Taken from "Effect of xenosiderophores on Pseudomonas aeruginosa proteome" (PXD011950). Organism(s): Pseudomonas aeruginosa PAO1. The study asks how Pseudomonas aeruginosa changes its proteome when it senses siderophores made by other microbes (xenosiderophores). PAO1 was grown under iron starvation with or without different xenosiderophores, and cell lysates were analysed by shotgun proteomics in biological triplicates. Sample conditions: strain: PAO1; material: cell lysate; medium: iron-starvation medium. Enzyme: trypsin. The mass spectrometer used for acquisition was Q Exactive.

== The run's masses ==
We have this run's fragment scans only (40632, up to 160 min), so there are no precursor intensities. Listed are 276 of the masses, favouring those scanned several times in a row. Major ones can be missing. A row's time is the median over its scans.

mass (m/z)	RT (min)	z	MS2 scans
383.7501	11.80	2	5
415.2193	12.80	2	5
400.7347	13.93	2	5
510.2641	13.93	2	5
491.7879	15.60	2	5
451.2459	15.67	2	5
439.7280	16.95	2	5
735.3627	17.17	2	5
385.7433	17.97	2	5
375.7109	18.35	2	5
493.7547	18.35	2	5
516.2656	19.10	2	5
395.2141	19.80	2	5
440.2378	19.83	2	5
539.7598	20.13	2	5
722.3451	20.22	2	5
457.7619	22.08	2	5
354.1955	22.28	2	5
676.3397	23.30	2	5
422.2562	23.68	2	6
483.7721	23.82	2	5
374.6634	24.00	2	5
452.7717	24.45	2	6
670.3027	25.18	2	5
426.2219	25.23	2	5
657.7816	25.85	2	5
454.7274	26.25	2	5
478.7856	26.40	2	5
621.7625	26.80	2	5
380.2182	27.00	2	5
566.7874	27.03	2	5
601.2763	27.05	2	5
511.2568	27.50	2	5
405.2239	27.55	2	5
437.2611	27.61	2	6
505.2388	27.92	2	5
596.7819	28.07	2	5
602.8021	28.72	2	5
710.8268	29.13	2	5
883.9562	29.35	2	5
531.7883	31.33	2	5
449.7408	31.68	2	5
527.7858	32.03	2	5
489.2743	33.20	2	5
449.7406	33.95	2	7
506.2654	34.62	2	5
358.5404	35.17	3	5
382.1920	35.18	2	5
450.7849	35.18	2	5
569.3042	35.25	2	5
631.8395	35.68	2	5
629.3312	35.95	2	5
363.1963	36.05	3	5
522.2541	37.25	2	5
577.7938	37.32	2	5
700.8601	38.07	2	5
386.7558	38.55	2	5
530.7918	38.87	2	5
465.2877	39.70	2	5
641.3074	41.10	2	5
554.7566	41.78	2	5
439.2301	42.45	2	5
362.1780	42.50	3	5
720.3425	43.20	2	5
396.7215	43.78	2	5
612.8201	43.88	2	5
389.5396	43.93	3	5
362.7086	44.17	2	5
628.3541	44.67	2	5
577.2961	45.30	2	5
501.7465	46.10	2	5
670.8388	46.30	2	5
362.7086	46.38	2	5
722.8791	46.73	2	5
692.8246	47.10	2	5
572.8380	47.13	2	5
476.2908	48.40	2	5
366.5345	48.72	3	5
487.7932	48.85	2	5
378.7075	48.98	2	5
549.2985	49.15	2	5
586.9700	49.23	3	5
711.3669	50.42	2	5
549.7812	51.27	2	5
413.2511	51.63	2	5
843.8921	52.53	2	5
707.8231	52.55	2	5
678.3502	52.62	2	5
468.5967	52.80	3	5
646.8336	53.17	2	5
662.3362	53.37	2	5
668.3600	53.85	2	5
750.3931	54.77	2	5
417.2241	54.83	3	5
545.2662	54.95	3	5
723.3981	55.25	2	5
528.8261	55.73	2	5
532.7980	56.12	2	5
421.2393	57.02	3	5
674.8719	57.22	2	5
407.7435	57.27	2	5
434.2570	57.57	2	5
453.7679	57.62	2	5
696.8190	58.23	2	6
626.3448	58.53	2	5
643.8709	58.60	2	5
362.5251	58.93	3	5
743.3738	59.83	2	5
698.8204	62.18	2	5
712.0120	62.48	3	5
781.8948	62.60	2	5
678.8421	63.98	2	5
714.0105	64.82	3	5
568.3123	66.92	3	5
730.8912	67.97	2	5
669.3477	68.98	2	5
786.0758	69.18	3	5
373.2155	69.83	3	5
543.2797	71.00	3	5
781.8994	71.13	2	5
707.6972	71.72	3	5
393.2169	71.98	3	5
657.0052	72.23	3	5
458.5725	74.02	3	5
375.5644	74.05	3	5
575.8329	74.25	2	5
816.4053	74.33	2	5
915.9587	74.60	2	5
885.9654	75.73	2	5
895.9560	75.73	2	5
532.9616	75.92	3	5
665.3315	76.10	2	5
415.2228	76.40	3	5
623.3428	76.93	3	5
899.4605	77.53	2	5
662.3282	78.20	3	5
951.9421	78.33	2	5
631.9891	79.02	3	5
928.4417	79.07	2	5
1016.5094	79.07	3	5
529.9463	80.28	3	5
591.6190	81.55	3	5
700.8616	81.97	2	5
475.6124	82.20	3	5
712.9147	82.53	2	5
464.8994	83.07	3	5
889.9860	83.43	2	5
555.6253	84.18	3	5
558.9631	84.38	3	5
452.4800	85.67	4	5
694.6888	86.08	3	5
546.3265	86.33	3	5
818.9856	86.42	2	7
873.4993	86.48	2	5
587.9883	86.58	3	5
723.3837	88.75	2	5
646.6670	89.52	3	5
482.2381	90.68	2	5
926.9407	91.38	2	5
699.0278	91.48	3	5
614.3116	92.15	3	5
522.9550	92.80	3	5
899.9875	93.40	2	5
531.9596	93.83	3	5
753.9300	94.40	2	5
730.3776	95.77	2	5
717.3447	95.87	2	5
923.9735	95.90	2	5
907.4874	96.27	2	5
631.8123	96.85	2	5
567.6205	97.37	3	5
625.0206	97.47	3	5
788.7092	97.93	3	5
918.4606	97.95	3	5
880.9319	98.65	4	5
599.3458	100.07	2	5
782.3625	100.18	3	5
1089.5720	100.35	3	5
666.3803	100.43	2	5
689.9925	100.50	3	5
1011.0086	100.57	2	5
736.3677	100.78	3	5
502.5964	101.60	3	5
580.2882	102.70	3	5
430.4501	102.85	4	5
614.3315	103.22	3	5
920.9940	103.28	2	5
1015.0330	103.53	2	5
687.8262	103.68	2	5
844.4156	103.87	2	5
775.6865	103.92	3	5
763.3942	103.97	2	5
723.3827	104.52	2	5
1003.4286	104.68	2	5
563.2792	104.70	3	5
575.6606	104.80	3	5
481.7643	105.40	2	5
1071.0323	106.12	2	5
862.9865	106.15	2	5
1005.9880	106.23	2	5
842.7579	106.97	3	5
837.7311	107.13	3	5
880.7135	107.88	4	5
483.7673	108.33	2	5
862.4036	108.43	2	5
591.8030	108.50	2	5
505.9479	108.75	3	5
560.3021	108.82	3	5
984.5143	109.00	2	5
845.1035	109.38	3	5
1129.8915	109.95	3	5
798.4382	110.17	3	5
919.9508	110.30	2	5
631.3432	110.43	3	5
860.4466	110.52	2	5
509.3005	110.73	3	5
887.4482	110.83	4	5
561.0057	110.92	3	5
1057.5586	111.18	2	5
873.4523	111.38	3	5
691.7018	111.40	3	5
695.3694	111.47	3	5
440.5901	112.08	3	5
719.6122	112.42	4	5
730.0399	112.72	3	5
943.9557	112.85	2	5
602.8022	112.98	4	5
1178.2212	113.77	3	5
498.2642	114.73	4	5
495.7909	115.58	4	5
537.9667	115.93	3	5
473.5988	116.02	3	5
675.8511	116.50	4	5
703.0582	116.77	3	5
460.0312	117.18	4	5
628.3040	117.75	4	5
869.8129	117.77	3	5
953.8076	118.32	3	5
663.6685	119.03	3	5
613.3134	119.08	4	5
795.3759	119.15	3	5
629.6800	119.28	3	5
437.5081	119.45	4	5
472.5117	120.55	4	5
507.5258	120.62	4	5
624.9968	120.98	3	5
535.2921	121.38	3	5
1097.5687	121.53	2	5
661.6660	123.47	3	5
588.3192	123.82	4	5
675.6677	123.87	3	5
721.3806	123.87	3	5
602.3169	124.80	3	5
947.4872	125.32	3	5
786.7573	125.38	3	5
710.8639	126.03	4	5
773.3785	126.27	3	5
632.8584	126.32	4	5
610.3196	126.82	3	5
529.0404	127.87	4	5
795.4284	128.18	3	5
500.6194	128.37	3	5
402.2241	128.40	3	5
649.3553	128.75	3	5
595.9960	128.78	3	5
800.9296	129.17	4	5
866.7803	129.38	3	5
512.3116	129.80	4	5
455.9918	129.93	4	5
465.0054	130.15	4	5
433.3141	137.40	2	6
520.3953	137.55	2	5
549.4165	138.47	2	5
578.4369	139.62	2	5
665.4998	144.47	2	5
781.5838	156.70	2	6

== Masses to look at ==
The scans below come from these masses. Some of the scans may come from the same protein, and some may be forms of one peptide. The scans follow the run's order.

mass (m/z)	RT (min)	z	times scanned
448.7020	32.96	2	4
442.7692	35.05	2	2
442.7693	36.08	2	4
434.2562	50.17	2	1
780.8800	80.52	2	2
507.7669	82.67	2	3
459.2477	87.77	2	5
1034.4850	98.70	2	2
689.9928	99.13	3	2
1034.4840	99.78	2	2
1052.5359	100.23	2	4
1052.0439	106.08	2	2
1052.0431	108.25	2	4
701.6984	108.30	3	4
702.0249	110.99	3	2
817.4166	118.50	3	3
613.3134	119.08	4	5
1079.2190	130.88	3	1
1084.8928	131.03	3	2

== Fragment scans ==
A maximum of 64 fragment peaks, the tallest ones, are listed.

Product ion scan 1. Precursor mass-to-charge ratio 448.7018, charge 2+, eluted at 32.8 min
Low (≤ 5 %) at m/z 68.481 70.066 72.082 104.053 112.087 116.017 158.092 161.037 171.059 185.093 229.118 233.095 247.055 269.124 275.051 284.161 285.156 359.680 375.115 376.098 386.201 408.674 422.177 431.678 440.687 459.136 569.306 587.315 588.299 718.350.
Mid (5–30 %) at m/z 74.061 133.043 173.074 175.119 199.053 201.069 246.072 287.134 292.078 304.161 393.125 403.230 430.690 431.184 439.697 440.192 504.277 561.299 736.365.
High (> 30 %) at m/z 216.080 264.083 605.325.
Possible peptides:
  C[+57.0215]MTTVER (confidence 99%)
Peak identities: 72.082 V immonium, 74.061 T immonium, 104.053 M immonium, 112.087 R-NH3 immonium, 133.043 a1, 158.092 y1-NH3, 175.119 y1, 229.118 internal-VE, 233.095 internal-MT, 264.083 a2, 287.134 y2-NH3, 292.078 b2, 304.161 y2, 359.680 y6-H2O++, 375.115 b3-H2O, 386.201 y3-NH3, 393.125 b3, 403.230 y3, 439.697 p-H2O++, 440.192 p-NH3++, 504.277 y4, 587.315 y5-H2O, 588.299 y5-NH3, 605.325 y5, 718.350 y6-H2O, 736.365 y6

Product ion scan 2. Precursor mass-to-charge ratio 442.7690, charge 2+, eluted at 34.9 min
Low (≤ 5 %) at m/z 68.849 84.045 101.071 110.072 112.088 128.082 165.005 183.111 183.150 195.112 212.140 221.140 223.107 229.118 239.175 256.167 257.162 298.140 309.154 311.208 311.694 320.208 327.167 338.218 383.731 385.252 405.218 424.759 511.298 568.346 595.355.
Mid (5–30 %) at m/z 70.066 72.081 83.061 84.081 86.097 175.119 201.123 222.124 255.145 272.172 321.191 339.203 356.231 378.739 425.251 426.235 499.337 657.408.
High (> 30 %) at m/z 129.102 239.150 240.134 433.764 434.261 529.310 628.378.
Possible peptides:
  QKVSGIPR (confidence 99%)
Peak identities: 70.066 P immonium, 72.081 V immonium, 84.045 Q-NH3 immonium, 84.081 K-NH3 immonium, 86.097 L/I immonium, 101.071 a1, 112.088 R-NH3 immonium, 175.119 y1, 239.150 b2-H2O, 240.134 b2-NH3, 255.145 y2-NH3, 257.162 b2, 272.172 y2, 338.218 b3-H2O, 339.203 b3-NH3, 356.231 b3, 378.739 y7++, 385.252 y3, 425.251 b4-H2O, 426.235 b4-NH3, 433.764 p-H2O++, 434.261 p-NH3++, 511.298 y5-H2O, 529.310 y5, 595.355 b6-H2O, 628.378 y6

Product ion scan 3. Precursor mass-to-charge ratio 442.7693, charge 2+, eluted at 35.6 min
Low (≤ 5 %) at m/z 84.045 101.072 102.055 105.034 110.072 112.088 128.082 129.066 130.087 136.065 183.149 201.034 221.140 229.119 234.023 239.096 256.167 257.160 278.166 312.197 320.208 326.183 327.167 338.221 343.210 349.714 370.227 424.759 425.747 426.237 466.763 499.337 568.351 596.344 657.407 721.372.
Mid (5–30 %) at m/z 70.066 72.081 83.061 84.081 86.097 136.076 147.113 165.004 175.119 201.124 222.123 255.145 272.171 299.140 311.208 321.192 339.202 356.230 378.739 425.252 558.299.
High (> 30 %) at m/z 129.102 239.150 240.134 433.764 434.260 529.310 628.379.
Same precursor as scan 2. Shared peaks include scan 2's b2, b3, y1, y2, y5, y6 and y7++.
Possible peptides:
  QKVSGIPR (confidence 99%)
Peak identities: 70.066 P immonium, 72.081 V immonium, 84.045 Q-NH3 immonium, 84.081 K-NH3 immonium, 86.097 L/I immonium, 101.072 a1, 112.088 R-NH3 immonium, 175.119 y1, 239.150 b2-H2O, 240.134 b2-NH3, 255.145 y2-NH3, 257.160 b2, 272.171 y2, 338.221 b3-H2O, 339.202 b3-NH3, 356.230 b3, 370.227 y7-NH3++, 378.739 y7++, 425.252 b4-H2O, 426.237 b4-NH3, 433.764 p-H2O++, 434.260 p-NH3++, 529.310 y5, 596.344 b6-NH3, 628.379 y6

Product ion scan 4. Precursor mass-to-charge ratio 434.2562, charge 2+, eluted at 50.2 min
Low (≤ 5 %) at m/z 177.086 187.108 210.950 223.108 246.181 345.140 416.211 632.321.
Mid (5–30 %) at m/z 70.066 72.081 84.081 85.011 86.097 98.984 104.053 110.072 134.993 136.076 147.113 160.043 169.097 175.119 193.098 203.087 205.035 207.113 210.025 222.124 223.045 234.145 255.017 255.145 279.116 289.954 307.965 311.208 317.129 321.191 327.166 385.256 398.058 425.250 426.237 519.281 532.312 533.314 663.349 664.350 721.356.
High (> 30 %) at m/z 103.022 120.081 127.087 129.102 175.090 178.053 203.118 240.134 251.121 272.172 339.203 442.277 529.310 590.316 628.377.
Compared with scan 2, the neutral mass is about 17.03 Da lighter. Recurring here: scan 2's y1, y2, y3, y5 and y6. Moved by the same mass: scan 2's b2 to 240.134, b3 to 339.203.
Possible peptides:
  [-17.0265]-QKVSGIPR (confidence 99%)
Peak identities: 70.066 P immonium, 72.081 V immonium, 84.081 K-NH3 immonium, 86.097 L/I immonium, 169.097 internal-VS-H2O, 175.119 y1, 187.108 internal-VS, 222.124 b2-H2O, 223.108 b2-NH3, 240.134 b2, 255.145 y2-NH3, 272.172 y2, 311.208 a3, 321.191 b3-H2O, 339.203 b3, 385.256 y3, 425.250 p-H2O++, 426.237 b4, 442.277 y4, 529.310 y5, 628.377 y6

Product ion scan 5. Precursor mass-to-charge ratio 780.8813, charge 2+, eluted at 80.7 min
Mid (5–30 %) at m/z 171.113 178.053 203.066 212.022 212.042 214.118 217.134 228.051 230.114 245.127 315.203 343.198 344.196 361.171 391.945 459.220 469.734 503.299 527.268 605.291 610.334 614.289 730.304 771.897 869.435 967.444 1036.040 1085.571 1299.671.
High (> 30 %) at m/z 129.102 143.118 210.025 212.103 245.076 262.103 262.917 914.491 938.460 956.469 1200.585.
Possible peptides:
  ASALKPADDSPFVNE (confidence 99%)
Peak identities: 203.066 internal-DS, 212.103 b3-H2O, 214.118 internal-VN, 217.134 internal-PF-CO, 230.114 b3, 245.076 y2-NH3, 245.127 internal-PF, 262.103 y2, 315.203 a4, 343.198 b4, 344.196 internal-PFV, 361.171 y3, 469.734 b10-H2O++, 527.268 b11++, 605.291 y5, 869.435 b9, 938.460 b10-H2O, 956.469 b10, 1200.585 b12, 1299.671 b13

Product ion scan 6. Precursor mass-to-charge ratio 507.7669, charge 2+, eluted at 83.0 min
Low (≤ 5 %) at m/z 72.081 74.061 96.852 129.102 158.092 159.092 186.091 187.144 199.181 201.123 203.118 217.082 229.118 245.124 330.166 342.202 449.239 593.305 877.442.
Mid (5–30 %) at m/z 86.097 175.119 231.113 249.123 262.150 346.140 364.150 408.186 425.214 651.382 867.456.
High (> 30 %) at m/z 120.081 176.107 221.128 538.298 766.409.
Possible peptides:
  FTDLIYSR (confidence 99%)
Peak identities: 74.061 T immonium, 86.097 L/I immonium, 120.081 F immonium, 158.092 y1-NH3, 175.119 y1, 201.123 internal-DL-CO, 217.082 internal-TD, 221.128 a2, 229.118 internal-DL, 231.113 b2-H2O, 245.124 y2-NH3, 249.123 b2, 262.150 y2, 330.166 internal-TDL, 342.202 internal-DLI, 346.140 b3-H2O, 364.150 b3, 408.186 y3-NH3, 425.214 y3, 538.298 y4, 651.382 y5, 766.409 y6, 867.456 y7

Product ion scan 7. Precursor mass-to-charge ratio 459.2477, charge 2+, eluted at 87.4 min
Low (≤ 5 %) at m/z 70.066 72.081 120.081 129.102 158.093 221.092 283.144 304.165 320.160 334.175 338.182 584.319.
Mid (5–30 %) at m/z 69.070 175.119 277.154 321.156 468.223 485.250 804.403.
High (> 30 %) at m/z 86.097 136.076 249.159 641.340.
Possible peptides:
  IYGVFYR (confidence 99%)
Peak identities: 72.081 V immonium, 86.097 L/I immonium, 120.081 F immonium, 136.076 Y immonium, 158.093 y1-NH3, 175.119 y1, 221.092 internal-YG, 249.159 a2, 277.154 b2, 304.165 internal-GVF, 320.160 internal-YGV, 321.156 y2-NH3, 334.175 b3, 338.182 y2, 468.223 y3-NH3, 485.250 y3, 584.319 y4, 641.340 y5, 804.403 y6

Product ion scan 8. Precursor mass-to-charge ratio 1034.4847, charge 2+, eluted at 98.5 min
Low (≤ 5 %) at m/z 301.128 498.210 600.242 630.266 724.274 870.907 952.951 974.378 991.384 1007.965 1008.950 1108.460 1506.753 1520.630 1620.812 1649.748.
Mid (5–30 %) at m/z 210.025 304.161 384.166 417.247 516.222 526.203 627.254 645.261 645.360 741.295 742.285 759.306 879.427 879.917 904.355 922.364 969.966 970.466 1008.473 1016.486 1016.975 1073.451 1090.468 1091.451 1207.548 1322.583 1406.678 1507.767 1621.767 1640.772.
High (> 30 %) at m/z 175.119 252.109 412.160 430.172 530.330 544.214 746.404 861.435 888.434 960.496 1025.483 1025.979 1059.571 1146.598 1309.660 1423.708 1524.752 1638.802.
Possible peptides:
  EYHNTNYSVVDTDLIER (confidence 99%)
Peak identities: 175.119 y1, 252.109 internal-HN, 301.128 internal-YH, 304.161 y2, 412.160 b3-H2O, 417.247 y3, 430.172 b3, 516.222 a4, 526.203 b4-H2O, 530.330 y4, 544.214 b4, 627.254 b5-H2O, 645.261 b5, 645.360 y5, 741.295 b6-H2O, 742.285 b6-NH3, 746.404 y6, 759.306 b6, 861.435 y7, 879.427 y15-H2O++, 879.917 y15-NH3++, 888.434 y15++, 904.355 b7-H2O, 922.364 b7, 960.496 y8, 969.966 y16++, 970.466 y16++ M+1, 991.384 b8-H2O, 1025.483 p-H2O++, 1025.979 p-NH3++, 1059.571 y9, 1090.468 b9-H2O, 1091.451 b9-NH3, 1108.460 b9, 1146.598 y10, 1207.548 b10, 1309.660 y11, 1322.583 b11, 1406.678 y12-NH3, 1423.708 y12, 1506.753 y13-H2O, 1520.630 b13-H2O, 1524.752 y13, 1620.812 y14-H2O, 1621.767 y14-NH3, 1638.802 y14

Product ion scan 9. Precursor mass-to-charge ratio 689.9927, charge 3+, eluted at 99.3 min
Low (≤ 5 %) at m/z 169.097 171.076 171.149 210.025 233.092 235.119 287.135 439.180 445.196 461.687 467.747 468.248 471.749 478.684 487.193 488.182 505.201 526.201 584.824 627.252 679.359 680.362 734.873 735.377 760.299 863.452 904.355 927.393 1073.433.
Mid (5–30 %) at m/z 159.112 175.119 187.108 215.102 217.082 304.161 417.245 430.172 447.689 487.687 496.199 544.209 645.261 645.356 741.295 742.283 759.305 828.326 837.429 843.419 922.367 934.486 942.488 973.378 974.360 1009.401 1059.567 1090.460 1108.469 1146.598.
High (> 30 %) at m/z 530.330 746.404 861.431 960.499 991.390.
The same neutral mass as scan 8, at another charge. Shared peaks include scan 8's y3, y4, y5, y6, y7, y8, y9 and y10.
Possible peptides:
  EYHNTNYSVVDTDLIER (confidence 99%)
Peak identities: 159.112 internal-SV-CO, 169.097 internal-SV-H2O, 175.119 y1, 187.108 internal-SV, 215.102 internal-VD, 217.082 internal-DT, 287.135 y2-NH3, 304.161 y2, 417.245 y3, 430.172 b3, 445.196 internal-DTDL, 461.687 b7++, 471.749 y8-H2O++, 496.199 b8-H2O++, 505.201 b8++, 526.201 b4-H2O, 530.330 y4, 627.252 b5-H2O, 645.261 b5, 645.356 y5, 741.295 b6-H2O, 742.283 b6-NH3, 746.404 y6, 759.305 b6, 843.419 y7-H2O, 861.431 y7, 904.355 b7-H2O, 922.367 b7, 942.488 y8-H2O, 960.499 y8, 991.390 b8-H2O, 1009.401 b8, 1059.567 y9, 1090.460 b9-H2O, 1108.469 b9, 1146.598 y10

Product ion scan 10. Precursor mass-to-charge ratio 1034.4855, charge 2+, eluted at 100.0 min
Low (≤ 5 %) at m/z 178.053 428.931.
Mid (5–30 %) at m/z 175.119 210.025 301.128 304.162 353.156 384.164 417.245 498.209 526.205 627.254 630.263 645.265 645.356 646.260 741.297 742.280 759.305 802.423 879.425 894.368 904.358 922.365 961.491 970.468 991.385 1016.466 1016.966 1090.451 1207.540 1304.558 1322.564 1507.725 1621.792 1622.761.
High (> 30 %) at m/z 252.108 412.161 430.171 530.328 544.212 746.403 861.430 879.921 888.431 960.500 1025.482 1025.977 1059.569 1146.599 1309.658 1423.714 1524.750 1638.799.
Same neutral mass as scan 9, at another charge. Recurring here: scan 9's y3, y4, y5, y6, y7, y8, y9 and y10.
Possible peptides:
  EYHNTNYSVVDTDLIER (confidence 99%)
Peak identities: 175.119 y1, 252.108 internal-HN, 301.128 internal-YH, 304.162 y2, 353.156 internal-HNT, 412.161 b3-H2O, 417.245 y3, 430.171 b3, 526.205 b4-H2O, 530.328 y4, 544.212 b4, 627.254 b5-H2O, 645.265 b5, 645.356 y5, 741.297 b6-H2O, 742.280 b6-NH3, 746.403 y6, 759.305 b6, 861.430 y7, 879.425 y15-H2O++, 879.921 y15-NH3++, 888.431 y15++, 894.368 a7, 904.358 b7-H2O, 922.365 b7, 960.500 y8, 991.385 b8-H2O, 1025.482 p-H2O++, 1025.977 p-NH3++, 1059.569 y9, 1090.451 b9-H2O, 1146.599 y10, 1207.540 b10, 1304.558 b11-H2O, 1309.658 y11, 1322.564 b11, 1423.714 y12, 1507.725 y13-NH3, 1524.750 y13, 1638.799 y14

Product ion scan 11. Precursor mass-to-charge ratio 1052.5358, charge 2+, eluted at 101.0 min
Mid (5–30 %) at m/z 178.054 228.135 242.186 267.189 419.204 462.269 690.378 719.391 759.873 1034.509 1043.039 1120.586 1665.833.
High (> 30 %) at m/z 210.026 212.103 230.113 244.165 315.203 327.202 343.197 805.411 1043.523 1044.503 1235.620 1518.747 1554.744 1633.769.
Against scan 5, the neutral mass is about 543.31 Da heavier. Shared peaks include scan 5's b3 and b4. Moved by the same mass: scan 5's y2 to 805.411 (y7 here).
Possible peptides:
  ASALKPADDSPFVN[+0.9840]EVFAPK (confidence 90%)
Peak identities: 212.103 b3-H2O, 230.113 b3, 242.186 internal-LK, 244.165 y2, 315.203 y3, 343.197 b4, 462.269 y4, 690.378 y6, 759.873 y14-H2O++, 805.411 y7, 1034.509 y9-NH3, 1043.523 p-H2O++, 1235.620 y11, 1633.769 y15

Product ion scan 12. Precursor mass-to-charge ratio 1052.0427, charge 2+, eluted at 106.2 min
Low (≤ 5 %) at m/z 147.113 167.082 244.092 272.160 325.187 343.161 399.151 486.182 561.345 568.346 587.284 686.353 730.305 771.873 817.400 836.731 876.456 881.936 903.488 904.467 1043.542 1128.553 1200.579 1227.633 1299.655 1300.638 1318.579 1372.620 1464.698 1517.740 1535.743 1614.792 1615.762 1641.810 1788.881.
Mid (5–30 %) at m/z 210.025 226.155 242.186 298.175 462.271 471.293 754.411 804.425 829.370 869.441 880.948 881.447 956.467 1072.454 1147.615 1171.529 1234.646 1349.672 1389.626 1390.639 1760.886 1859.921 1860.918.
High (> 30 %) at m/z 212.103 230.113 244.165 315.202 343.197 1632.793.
Compared with scan 11, this peptide measures about 0.99 Da lighter. Shared peaks include scan 11's b3, b4, y2, y3 and y4. Moved by the same mass: scan 11's y7 to 804.425, y11 to 1234.646, y15 to 1632.793.
Possible peptides:
  ASALKPADDSPFVNEVFAPK (confidence 99%)
Peak identities: 147.113 y1, 212.103 b3-H2O, 226.155 y2-H2O, 230.113 b3, 242.186 internal-LK, 244.092 internal-NE, 244.165 y2, 272.160 internal-SAL, 298.175 y3-NH3, 315.202 y3, 325.187 b4-H2O, 343.161 internal-VNE, 343.197 b4, 399.151 internal-PADD, 462.271 y4, 471.293 b5, 486.182 internal-PADDS, 561.345 y5, 568.346 b6, 587.284 internal-PFVNE, 686.353 internal-PFVNEV, 754.411 b8, 771.873 b15++, 804.425 y7, 869.441 b9, 880.948 y16++, 881.447 y16++ M+1, 903.488 y8, 956.467 b10, 1147.615 y10, 1200.579 b12, 1234.646 y11, 1299.655 b13, 1349.672 y12, 1464.698 y13, 1517.740 y14-H2O, 1535.743 y14, 1614.792 y15-H2O, 1615.762 y15-NH3, 1632.793 y15, 1641.810 b16, 1760.886 y16, 1788.881 b17, 1859.921 b18, 1860.918 b18 M+1

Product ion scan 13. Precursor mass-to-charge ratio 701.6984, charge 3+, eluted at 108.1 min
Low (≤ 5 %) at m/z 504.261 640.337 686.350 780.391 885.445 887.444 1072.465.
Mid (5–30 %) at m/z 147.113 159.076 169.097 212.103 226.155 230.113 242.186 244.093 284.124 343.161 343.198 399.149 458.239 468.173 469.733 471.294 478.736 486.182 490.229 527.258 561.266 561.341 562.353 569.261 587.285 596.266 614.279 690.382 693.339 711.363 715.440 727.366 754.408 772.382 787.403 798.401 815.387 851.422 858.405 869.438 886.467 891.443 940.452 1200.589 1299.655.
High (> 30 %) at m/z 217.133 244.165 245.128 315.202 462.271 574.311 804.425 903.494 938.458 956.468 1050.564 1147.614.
The same neutral mass as scan 12, at another charge, but 2 min later. The peaks in common include that scan's y1, y2, y3, y4, y5, y7, y8 and y10.
Possible peptides:
  ASALKPADDSPFVNEVFAPK (confidence 99%)
Peak identities: 147.113 y1, 159.076 b2, 169.097 internal-PA, 212.103 b3-H2O, 217.133 internal-PF-CO, 226.155 y2-H2O, 230.113 b3, 242.186 internal-LK, 244.093 internal-NE, 244.165 y2, 245.128 internal-PF, 284.124 internal-PAD, 315.202 y3, 343.161 internal-VNE, 343.198 b4, 399.149 internal-PADD, 458.239 internal-PFVN, 462.271 y4, 469.733 b10-H2O++, 471.294 b5, 478.736 b10++, 486.182 internal-PADDS, 490.229 internal-FVNE, 561.341 y5, 574.311 y10++, 587.285 internal-PFVNE, 686.350 internal-PFVNEV, 690.382 y6, 754.408 b8, 787.403 y7-NH3, 804.425 y7, 851.422 b9-H2O, 869.438 b9, 886.467 y8-NH3, 903.494 y8, 938.458 b10-H2O, 956.468 b10, 1050.564 y9, 1147.614 y10, 1200.589 b12, 1299.655 b13

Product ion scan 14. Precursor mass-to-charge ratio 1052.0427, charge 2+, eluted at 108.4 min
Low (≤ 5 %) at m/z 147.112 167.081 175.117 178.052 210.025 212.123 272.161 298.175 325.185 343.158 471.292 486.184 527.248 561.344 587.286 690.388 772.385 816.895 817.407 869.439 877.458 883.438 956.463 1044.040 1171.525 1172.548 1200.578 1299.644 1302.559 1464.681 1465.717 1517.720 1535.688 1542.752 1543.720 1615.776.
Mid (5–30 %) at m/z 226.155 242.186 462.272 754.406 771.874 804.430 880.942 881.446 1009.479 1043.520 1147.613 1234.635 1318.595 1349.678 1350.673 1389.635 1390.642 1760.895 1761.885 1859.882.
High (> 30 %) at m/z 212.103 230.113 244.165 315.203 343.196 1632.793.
The same precursor as scan 12, but 2 min later. Shared peaks include scan 12's y7, y10, y11, y12, y13, y15, y16 and y16++.
Possible peptides:
  ASALKPADDSPFVNEVFAPK (confidence 99%)
Peak identities: 147.112 y1, 212.103 b3-H2O, 226.155 y2-H2O, 230.113 b3, 242.186 internal-LK, 244.165 y2, 272.161 internal-SAL, 298.175 y3-NH3, 315.203 y3, 325.185 b4-H2O, 343.158 internal-VNE, 343.196 b4, 462.272 y4, 471.292 b5, 486.184 internal-PADDS, 561.344 y5, 690.388 y6, 754.406 b8, 771.874 b15++, 804.430 y7, 816.895 y15++, 869.439 b9, 880.942 y16++, 881.446 y16++ M+1, 956.463 b10, 1043.520 p-NH3++, 1147.613 y10, 1200.578 b12, 1234.635 y11, 1299.644 b13, 1349.678 y12, 1350.673 y12 M+1, 1464.681 y13, 1517.720 y14-H2O, 1542.752 b15, 1615.776 y15-NH3, 1632.793 y15, 1760.895 y16, 1761.885 y16 M+1, 1859.882 b18

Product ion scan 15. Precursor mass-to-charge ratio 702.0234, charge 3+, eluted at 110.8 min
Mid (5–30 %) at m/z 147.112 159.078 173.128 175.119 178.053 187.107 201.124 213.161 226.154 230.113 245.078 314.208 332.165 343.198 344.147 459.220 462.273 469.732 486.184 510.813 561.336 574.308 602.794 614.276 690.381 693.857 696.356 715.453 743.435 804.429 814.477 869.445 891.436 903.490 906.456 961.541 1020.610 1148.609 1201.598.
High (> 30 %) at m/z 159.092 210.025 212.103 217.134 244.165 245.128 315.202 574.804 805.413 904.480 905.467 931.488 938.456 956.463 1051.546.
The same neutral mass as scan 11, in a different charge state, but 10 min later. The peaks in common include that scan's b3, b4, y2, y3, y4, y6 and y7.
Possible peptides:
  ASALKPADDSPFVN[+0.9840]EVFAPK (confidence 98%)
Peak identities: 147.112 y1, 159.078 b2, 212.103 b3-H2O, 217.134 internal-PF-CO, 226.154 y2-H2O, 230.113 b3, 244.165 y2, 245.078 internal-N[+0.9840]E, 245.128 internal-PF, 315.202 y3, 343.198 b4, 344.147 internal-VN[+0.9840]E, 462.273 y4, 469.732 b10-H2O++, 486.184 internal-PADDS, 561.336 y5, 574.804 y10++, 690.381 y6, 696.356 p-NH3+++, 805.413 y7, 869.445 b9, 904.480 y8, 938.456 b10-H2O, 956.463 b10, 1051.546 y9, 1148.609 y10

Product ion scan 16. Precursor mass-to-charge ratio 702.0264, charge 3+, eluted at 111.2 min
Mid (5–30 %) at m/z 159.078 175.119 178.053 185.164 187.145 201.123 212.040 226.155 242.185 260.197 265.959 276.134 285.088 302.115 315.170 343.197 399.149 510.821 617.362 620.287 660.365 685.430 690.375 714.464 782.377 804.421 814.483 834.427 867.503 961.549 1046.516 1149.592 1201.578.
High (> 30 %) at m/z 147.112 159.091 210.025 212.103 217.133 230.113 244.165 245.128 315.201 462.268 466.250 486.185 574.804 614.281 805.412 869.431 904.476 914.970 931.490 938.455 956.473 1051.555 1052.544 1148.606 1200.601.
The same neutral mass as scan 11, at another charge, but 10 min later. The peaks in common include that scan's b3, b4, y2, y3, y4, y6 and y7.
Possible peptides:
  ASALKPADDSPFVN[+0.9840]EVFAPK (confidence 98%)
Peak identities: 147.112 y1, 159.078 b2, 212.103 b3-H2O, 217.133 internal-PF-CO, 226.155 y2-H2O, 230.113 b3, 242.185 internal-LK, 244.165 y2, 245.128 internal-PF, 315.201 y3, 343.197 b4, 399.149 internal-PADD, 462.268 y4, 486.185 internal-PADDS, 574.804 y10++, 690.375 y6, 805.412 y7, 869.431 b9, 904.476 y8, 938.455 b10-H2O, 956.473 b10, 1051.555 y9, 1148.606 y10, 1200.601 b12

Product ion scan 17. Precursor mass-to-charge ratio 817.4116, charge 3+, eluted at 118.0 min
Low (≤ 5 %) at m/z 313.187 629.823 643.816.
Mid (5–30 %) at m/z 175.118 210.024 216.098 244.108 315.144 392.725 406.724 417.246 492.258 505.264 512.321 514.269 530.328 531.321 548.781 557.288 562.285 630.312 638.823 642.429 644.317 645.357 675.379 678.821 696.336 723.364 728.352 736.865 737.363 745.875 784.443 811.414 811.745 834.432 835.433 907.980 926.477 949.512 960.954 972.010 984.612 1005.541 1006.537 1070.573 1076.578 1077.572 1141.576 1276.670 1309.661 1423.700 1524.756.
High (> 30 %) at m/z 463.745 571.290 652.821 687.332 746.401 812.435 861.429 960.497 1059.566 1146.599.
Compared with scan 10, this peptide measures about 382.26 Da heavier. The peaks in common include scan 10's y6, y7, y8, y9, y10, y11, y12 and y13. Shifted by that mass: scan 10's b3 to 812.435 (b6 here), b4 to 926.477 (b7 here), b6 to 1141.576 (b9 here).
Possible peptides:
  LLREYHNTNYSVVDTDLIER (confidence 99%)
Peak identities: 175.118 y1, 216.098 internal-NT, 406.724 b6++, 417.246 y3, 463.745 b7++, 505.264 b8-H2O++, 512.321 b4, 514.269 b8++, 530.328 y4, 562.285 b9-H2O++, 571.290 b9++, 643.816 b10-H2O++, 645.357 y5, 652.821 b10++, 675.379 b5, 687.332 b11-H2O++, 696.336 b11++, 736.865 b12-H2O++, 737.363 b12-NH3++, 745.875 b12++, 746.401 y6, 784.443 a6, 811.414 p-H2O+++, 811.745 p-NH3+++, 812.435 b6, 861.429 y7, 926.477 b7, 960.497 y8, 960.954 b16++, 1059.566 y9, 1141.576 b9, 1146.599 y10, 1309.661 y11, 1423.700 y12, 1524.756 y13

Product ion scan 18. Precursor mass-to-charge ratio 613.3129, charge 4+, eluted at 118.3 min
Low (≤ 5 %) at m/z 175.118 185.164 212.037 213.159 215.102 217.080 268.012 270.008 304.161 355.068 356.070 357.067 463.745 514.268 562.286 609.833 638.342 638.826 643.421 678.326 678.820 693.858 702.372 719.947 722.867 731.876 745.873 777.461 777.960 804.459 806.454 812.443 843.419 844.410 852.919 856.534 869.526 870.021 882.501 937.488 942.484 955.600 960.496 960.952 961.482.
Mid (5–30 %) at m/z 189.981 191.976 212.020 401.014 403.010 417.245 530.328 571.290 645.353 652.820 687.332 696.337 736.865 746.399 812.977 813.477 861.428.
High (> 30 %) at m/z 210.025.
The same neutral mass as scan 17, at another charge and at about the same time. Recurring here: that scan's b16++, y1, y3, y4, y5, y6, y7 and y8.
Possible peptides:
  LLREYHNTNYSVVDTDLIER (confidence 99%)
Peak identities: 175.118 y1, 304.161 y2, 417.245 y3, 463.745 b7++, 514.268 b8++, 530.328 y4, 562.286 b9-H2O++, 571.290 b9++, 645.353 y5, 652.820 b10++, 687.332 b11-H2O++, 696.337 b11++, 736.865 b12-H2O++, 745.873 b12++, 746.399 y6, 812.443 b6, 843.419 y7-H2O, 844.410 y7-NH3, 852.919 b14++, 861.428 y7, 942.484 y8-H2O, 960.496 y8, 960.952 b16++

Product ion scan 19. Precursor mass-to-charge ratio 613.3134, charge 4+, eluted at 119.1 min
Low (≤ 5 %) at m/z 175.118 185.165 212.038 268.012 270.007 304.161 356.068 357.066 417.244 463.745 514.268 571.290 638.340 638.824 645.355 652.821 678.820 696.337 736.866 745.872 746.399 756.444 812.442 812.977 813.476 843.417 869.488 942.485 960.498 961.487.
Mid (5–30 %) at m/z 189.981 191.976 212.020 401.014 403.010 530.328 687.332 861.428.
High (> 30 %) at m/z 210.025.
The same precursor as scan 18. Shared peaks include scan 18's y1, y2, y3, y4, y5, y6, y7 and y8.
Possible peptides:
  LLREYHNTNYSVVDTDLIER (confidence 99%)
Peak identities: 175.118 y1, 304.161 y2, 417.244 y3, 463.745 b7++, 514.268 b8++, 530.328 y4, 571.290 b9++, 645.355 y5, 652.821 b10++, 687.332 b11-H2O++, 696.337 b11++, 736.866 b12-H2O++, 745.872 b12++, 746.399 y6, 812.442 b6, 843.417 y7-H2O, 861.428 y7, 942.485 y8-H2O, 960.498 y8

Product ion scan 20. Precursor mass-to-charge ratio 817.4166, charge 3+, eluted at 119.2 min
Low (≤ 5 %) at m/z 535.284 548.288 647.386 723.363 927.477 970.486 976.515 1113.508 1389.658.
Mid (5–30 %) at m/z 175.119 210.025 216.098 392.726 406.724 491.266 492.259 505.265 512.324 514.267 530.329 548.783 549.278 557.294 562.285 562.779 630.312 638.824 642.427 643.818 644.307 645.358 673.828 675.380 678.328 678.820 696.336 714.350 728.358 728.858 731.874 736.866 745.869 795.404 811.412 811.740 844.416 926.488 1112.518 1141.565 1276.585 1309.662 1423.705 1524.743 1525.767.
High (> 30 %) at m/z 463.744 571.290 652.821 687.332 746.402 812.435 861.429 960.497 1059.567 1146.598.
The same neutral mass as scan 19, in a different charge state and at about the same time. Recurring here: scan 19's b11++, b12++, y1, y4, y5, y6, y7 and y8.
Possible peptides:
  LLREYHNTNYSVVDTDLIER (confidence 99%)
Peak identities: 175.119 y1, 216.098 internal-NT, 406.724 b6++, 463.744 b7++, 505.265 b8-H2O++, 514.267 b8++, 530.329 y4, 562.285 b9-H2O++, 562.779 b9-NH3++, 571.290 b9++, 643.818 b10-H2O++, 644.307 b10-NH3++, 645.358 y5, 647.386 a5, 652.821 b10++, 675.380 b5, 687.332 b11-H2O++, 696.336 b11++, 736.866 b12-H2O++, 745.869 b12++, 746.402 y6, 795.404 b13++, 811.412 p-H2O+++, 811.740 p-NH3+++, 812.435 b6, 861.429 y7, 926.488 b7, 960.497 y8, 1059.567 y9, 1141.565 b9, 1146.598 y10, 1309.662 y11, 1423.705 y12, 1524.743 y13

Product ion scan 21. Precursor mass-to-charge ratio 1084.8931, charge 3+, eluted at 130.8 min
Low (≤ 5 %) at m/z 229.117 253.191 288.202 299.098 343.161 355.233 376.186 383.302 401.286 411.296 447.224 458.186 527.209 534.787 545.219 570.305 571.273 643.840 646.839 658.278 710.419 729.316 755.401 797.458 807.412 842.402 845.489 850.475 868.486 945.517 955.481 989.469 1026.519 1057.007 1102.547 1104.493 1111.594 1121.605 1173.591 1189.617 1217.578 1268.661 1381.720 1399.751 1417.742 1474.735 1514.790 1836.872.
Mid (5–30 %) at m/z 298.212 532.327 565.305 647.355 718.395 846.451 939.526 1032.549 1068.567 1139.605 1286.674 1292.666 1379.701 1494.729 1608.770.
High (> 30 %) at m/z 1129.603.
Possible peptides:
  IAIIGGGQSAAEAFIDLNDSYP[+15.9949]SVQADMILR as its M+1 isotope (confidence 90%)
Peak identities: 288.202 y2, 298.212 b3, 343.161 internal-DLN, 355.233 internal-AIIG, 376.186 internal-FID, 383.302 a4, 401.286 y3, 411.296 b4, 447.224 internal-AFID, 458.186 internal-DLND, 532.327 y4, 647.355 y5, 710.419 b8, 718.395 y6, 797.458 b9, 846.451 y7, 850.475 b10-H2O, 868.486 b10, 939.526 b11, 945.517 y8, 1032.549 y9, 1057.007 y18++, 1068.567 b12, 1139.605 b13, 1268.661 b14-H2O, 1286.674 b14, 1399.751 b15, 1514.790 b16

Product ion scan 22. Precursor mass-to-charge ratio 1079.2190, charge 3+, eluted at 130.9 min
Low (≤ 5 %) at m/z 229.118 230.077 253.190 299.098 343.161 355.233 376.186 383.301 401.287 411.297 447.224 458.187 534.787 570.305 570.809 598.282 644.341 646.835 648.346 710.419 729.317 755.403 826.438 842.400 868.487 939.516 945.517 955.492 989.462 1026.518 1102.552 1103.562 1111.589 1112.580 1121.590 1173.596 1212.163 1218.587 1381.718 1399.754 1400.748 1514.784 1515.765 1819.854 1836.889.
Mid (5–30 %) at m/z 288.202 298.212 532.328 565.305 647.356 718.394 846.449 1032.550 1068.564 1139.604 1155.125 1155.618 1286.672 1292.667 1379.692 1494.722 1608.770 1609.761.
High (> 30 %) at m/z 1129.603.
Possible peptides:
  IAIIGGGQSAAEAFIDLNDSYPSVQADMILR (confidence 99%)
Peak identities: 229.118 internal-ID, 230.077 internal-ND, 288.202 y2, 298.212 b3, 343.161 internal-DLN, 355.233 internal-AIIG, 376.186 internal-FID, 383.301 a4, 401.287 y3, 411.297 b4, 447.224 internal-AFID, 458.187 internal-DLND, 532.328 y4, 565.305 y10++, 598.282 internal-PSVQAD, 646.835 y11++, 647.356 y5, 710.419 b8, 718.394 y6, 846.449 y7, 868.487 b10, 939.516 b11, 945.517 y8, 1032.550 y9, 1068.564 b12, 1111.589 y10-H2O, 1112.580 y10-NH3, 1121.590 b13-H2O, 1129.603 y10, 1139.604 b13, 1286.672 b14, 1292.667 y11, 1379.692 y12, 1399.754 b15, 1400.748 b15 M+1, 1494.722 y13, 1514.784 b16, 1608.770 y14, 1609.761 y14 M+1, 1819.854 y16-NH3, 1836.889 y16

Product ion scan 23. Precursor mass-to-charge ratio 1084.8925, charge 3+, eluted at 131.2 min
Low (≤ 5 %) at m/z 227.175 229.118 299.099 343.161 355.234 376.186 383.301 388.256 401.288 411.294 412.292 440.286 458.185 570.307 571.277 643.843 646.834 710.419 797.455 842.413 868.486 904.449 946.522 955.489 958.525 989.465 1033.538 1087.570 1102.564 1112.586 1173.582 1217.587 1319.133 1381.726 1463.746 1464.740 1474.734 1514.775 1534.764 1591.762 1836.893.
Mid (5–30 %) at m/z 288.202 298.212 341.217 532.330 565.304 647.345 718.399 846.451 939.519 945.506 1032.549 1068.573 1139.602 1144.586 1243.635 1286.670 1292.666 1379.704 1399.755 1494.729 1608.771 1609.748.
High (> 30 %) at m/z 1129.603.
Possible peptides:
  IAIIGGGQSAAEAFIDLNDSYP[+15.9949]SVQADMILR as its M+1 isotope (confidence 90%)
Peak identities: 288.202 y2, 298.212 b3, 341.217 internal-IIGG, 343.161 internal-DLN, 355.234 internal-AIIG, 376.186 internal-FID, 383.301 a4, 401.288 y3, 411.294 b4, 458.185 internal-DLND, 532.330 y4, 647.345 y5, 710.419 b8, 718.399 y6, 797.455 b9, 846.451 y7, 868.486 b10, 939.519 b11, 945.506 y8, 1032.549 y9, 1068.573 b12, 1139.602 b13, 1286.670 b14, 1381.726 b15-H2O, 1399.755 b15, 1514.775 b16

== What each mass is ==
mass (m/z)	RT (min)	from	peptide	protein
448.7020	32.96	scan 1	C[+57.0215]MTTVER	pvdA
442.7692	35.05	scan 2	QKVSGIPR	pvdA
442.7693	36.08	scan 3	QKVSGIPR	pvdA
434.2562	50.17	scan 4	[-17.0265]-QKVSGIPR	pvdA
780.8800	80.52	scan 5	ASALKPADDSPFVNE	pvdA
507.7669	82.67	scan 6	FTDLIYSR	pvdA
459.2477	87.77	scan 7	IYGVFYR	pvdA
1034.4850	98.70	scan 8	EYHNTNYSVVDTDLIER	pvdA
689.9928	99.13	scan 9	EYHNTNYSVVDTDLIER	pvdA
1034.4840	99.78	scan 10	EYHNTNYSVVDTDLIER	pvdA
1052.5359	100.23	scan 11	ASALKPADDSPFVN[+0.9840]EVFAPK	pvdA
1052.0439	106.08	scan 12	ASALKPADDSPFVNEVFAPK	pvdA
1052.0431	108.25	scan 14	ASALKPADDSPFVNEVFAPK	pvdA
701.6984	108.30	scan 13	ASALKPADDSPFVNEVFAPK	pvdA
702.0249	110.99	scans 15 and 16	ASALKPADDSPFVN[+0.9840]EVFAPK	pvdA
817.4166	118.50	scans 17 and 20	LLREYHNTNYSVVDTDLIER	pvdA
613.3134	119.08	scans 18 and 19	LLREYHNTNYSVVDTDLIER	pvdA
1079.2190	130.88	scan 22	IAIIGGGQSAAEAFIDLNDSYPSVQADMILR	pvdA
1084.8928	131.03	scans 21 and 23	IAIIGGGQSAAEAFIDLNDSYP[+15.9949]SVQADMILR as its M+1 isotope	pvdA

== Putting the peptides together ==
- Scans 1, 2, 3, 4, 5, 6, 7, 8, 9, 10, 11, 12, 13, 14, 15, 16, 17, 18, 19, 20, 21, 22 and 23: 9 peptides of L-ornithine N(5)-monooxygenase (pvdA, Q51548). These scans cover residues 210-268, 276-310 and 315-321 of its 443 residues.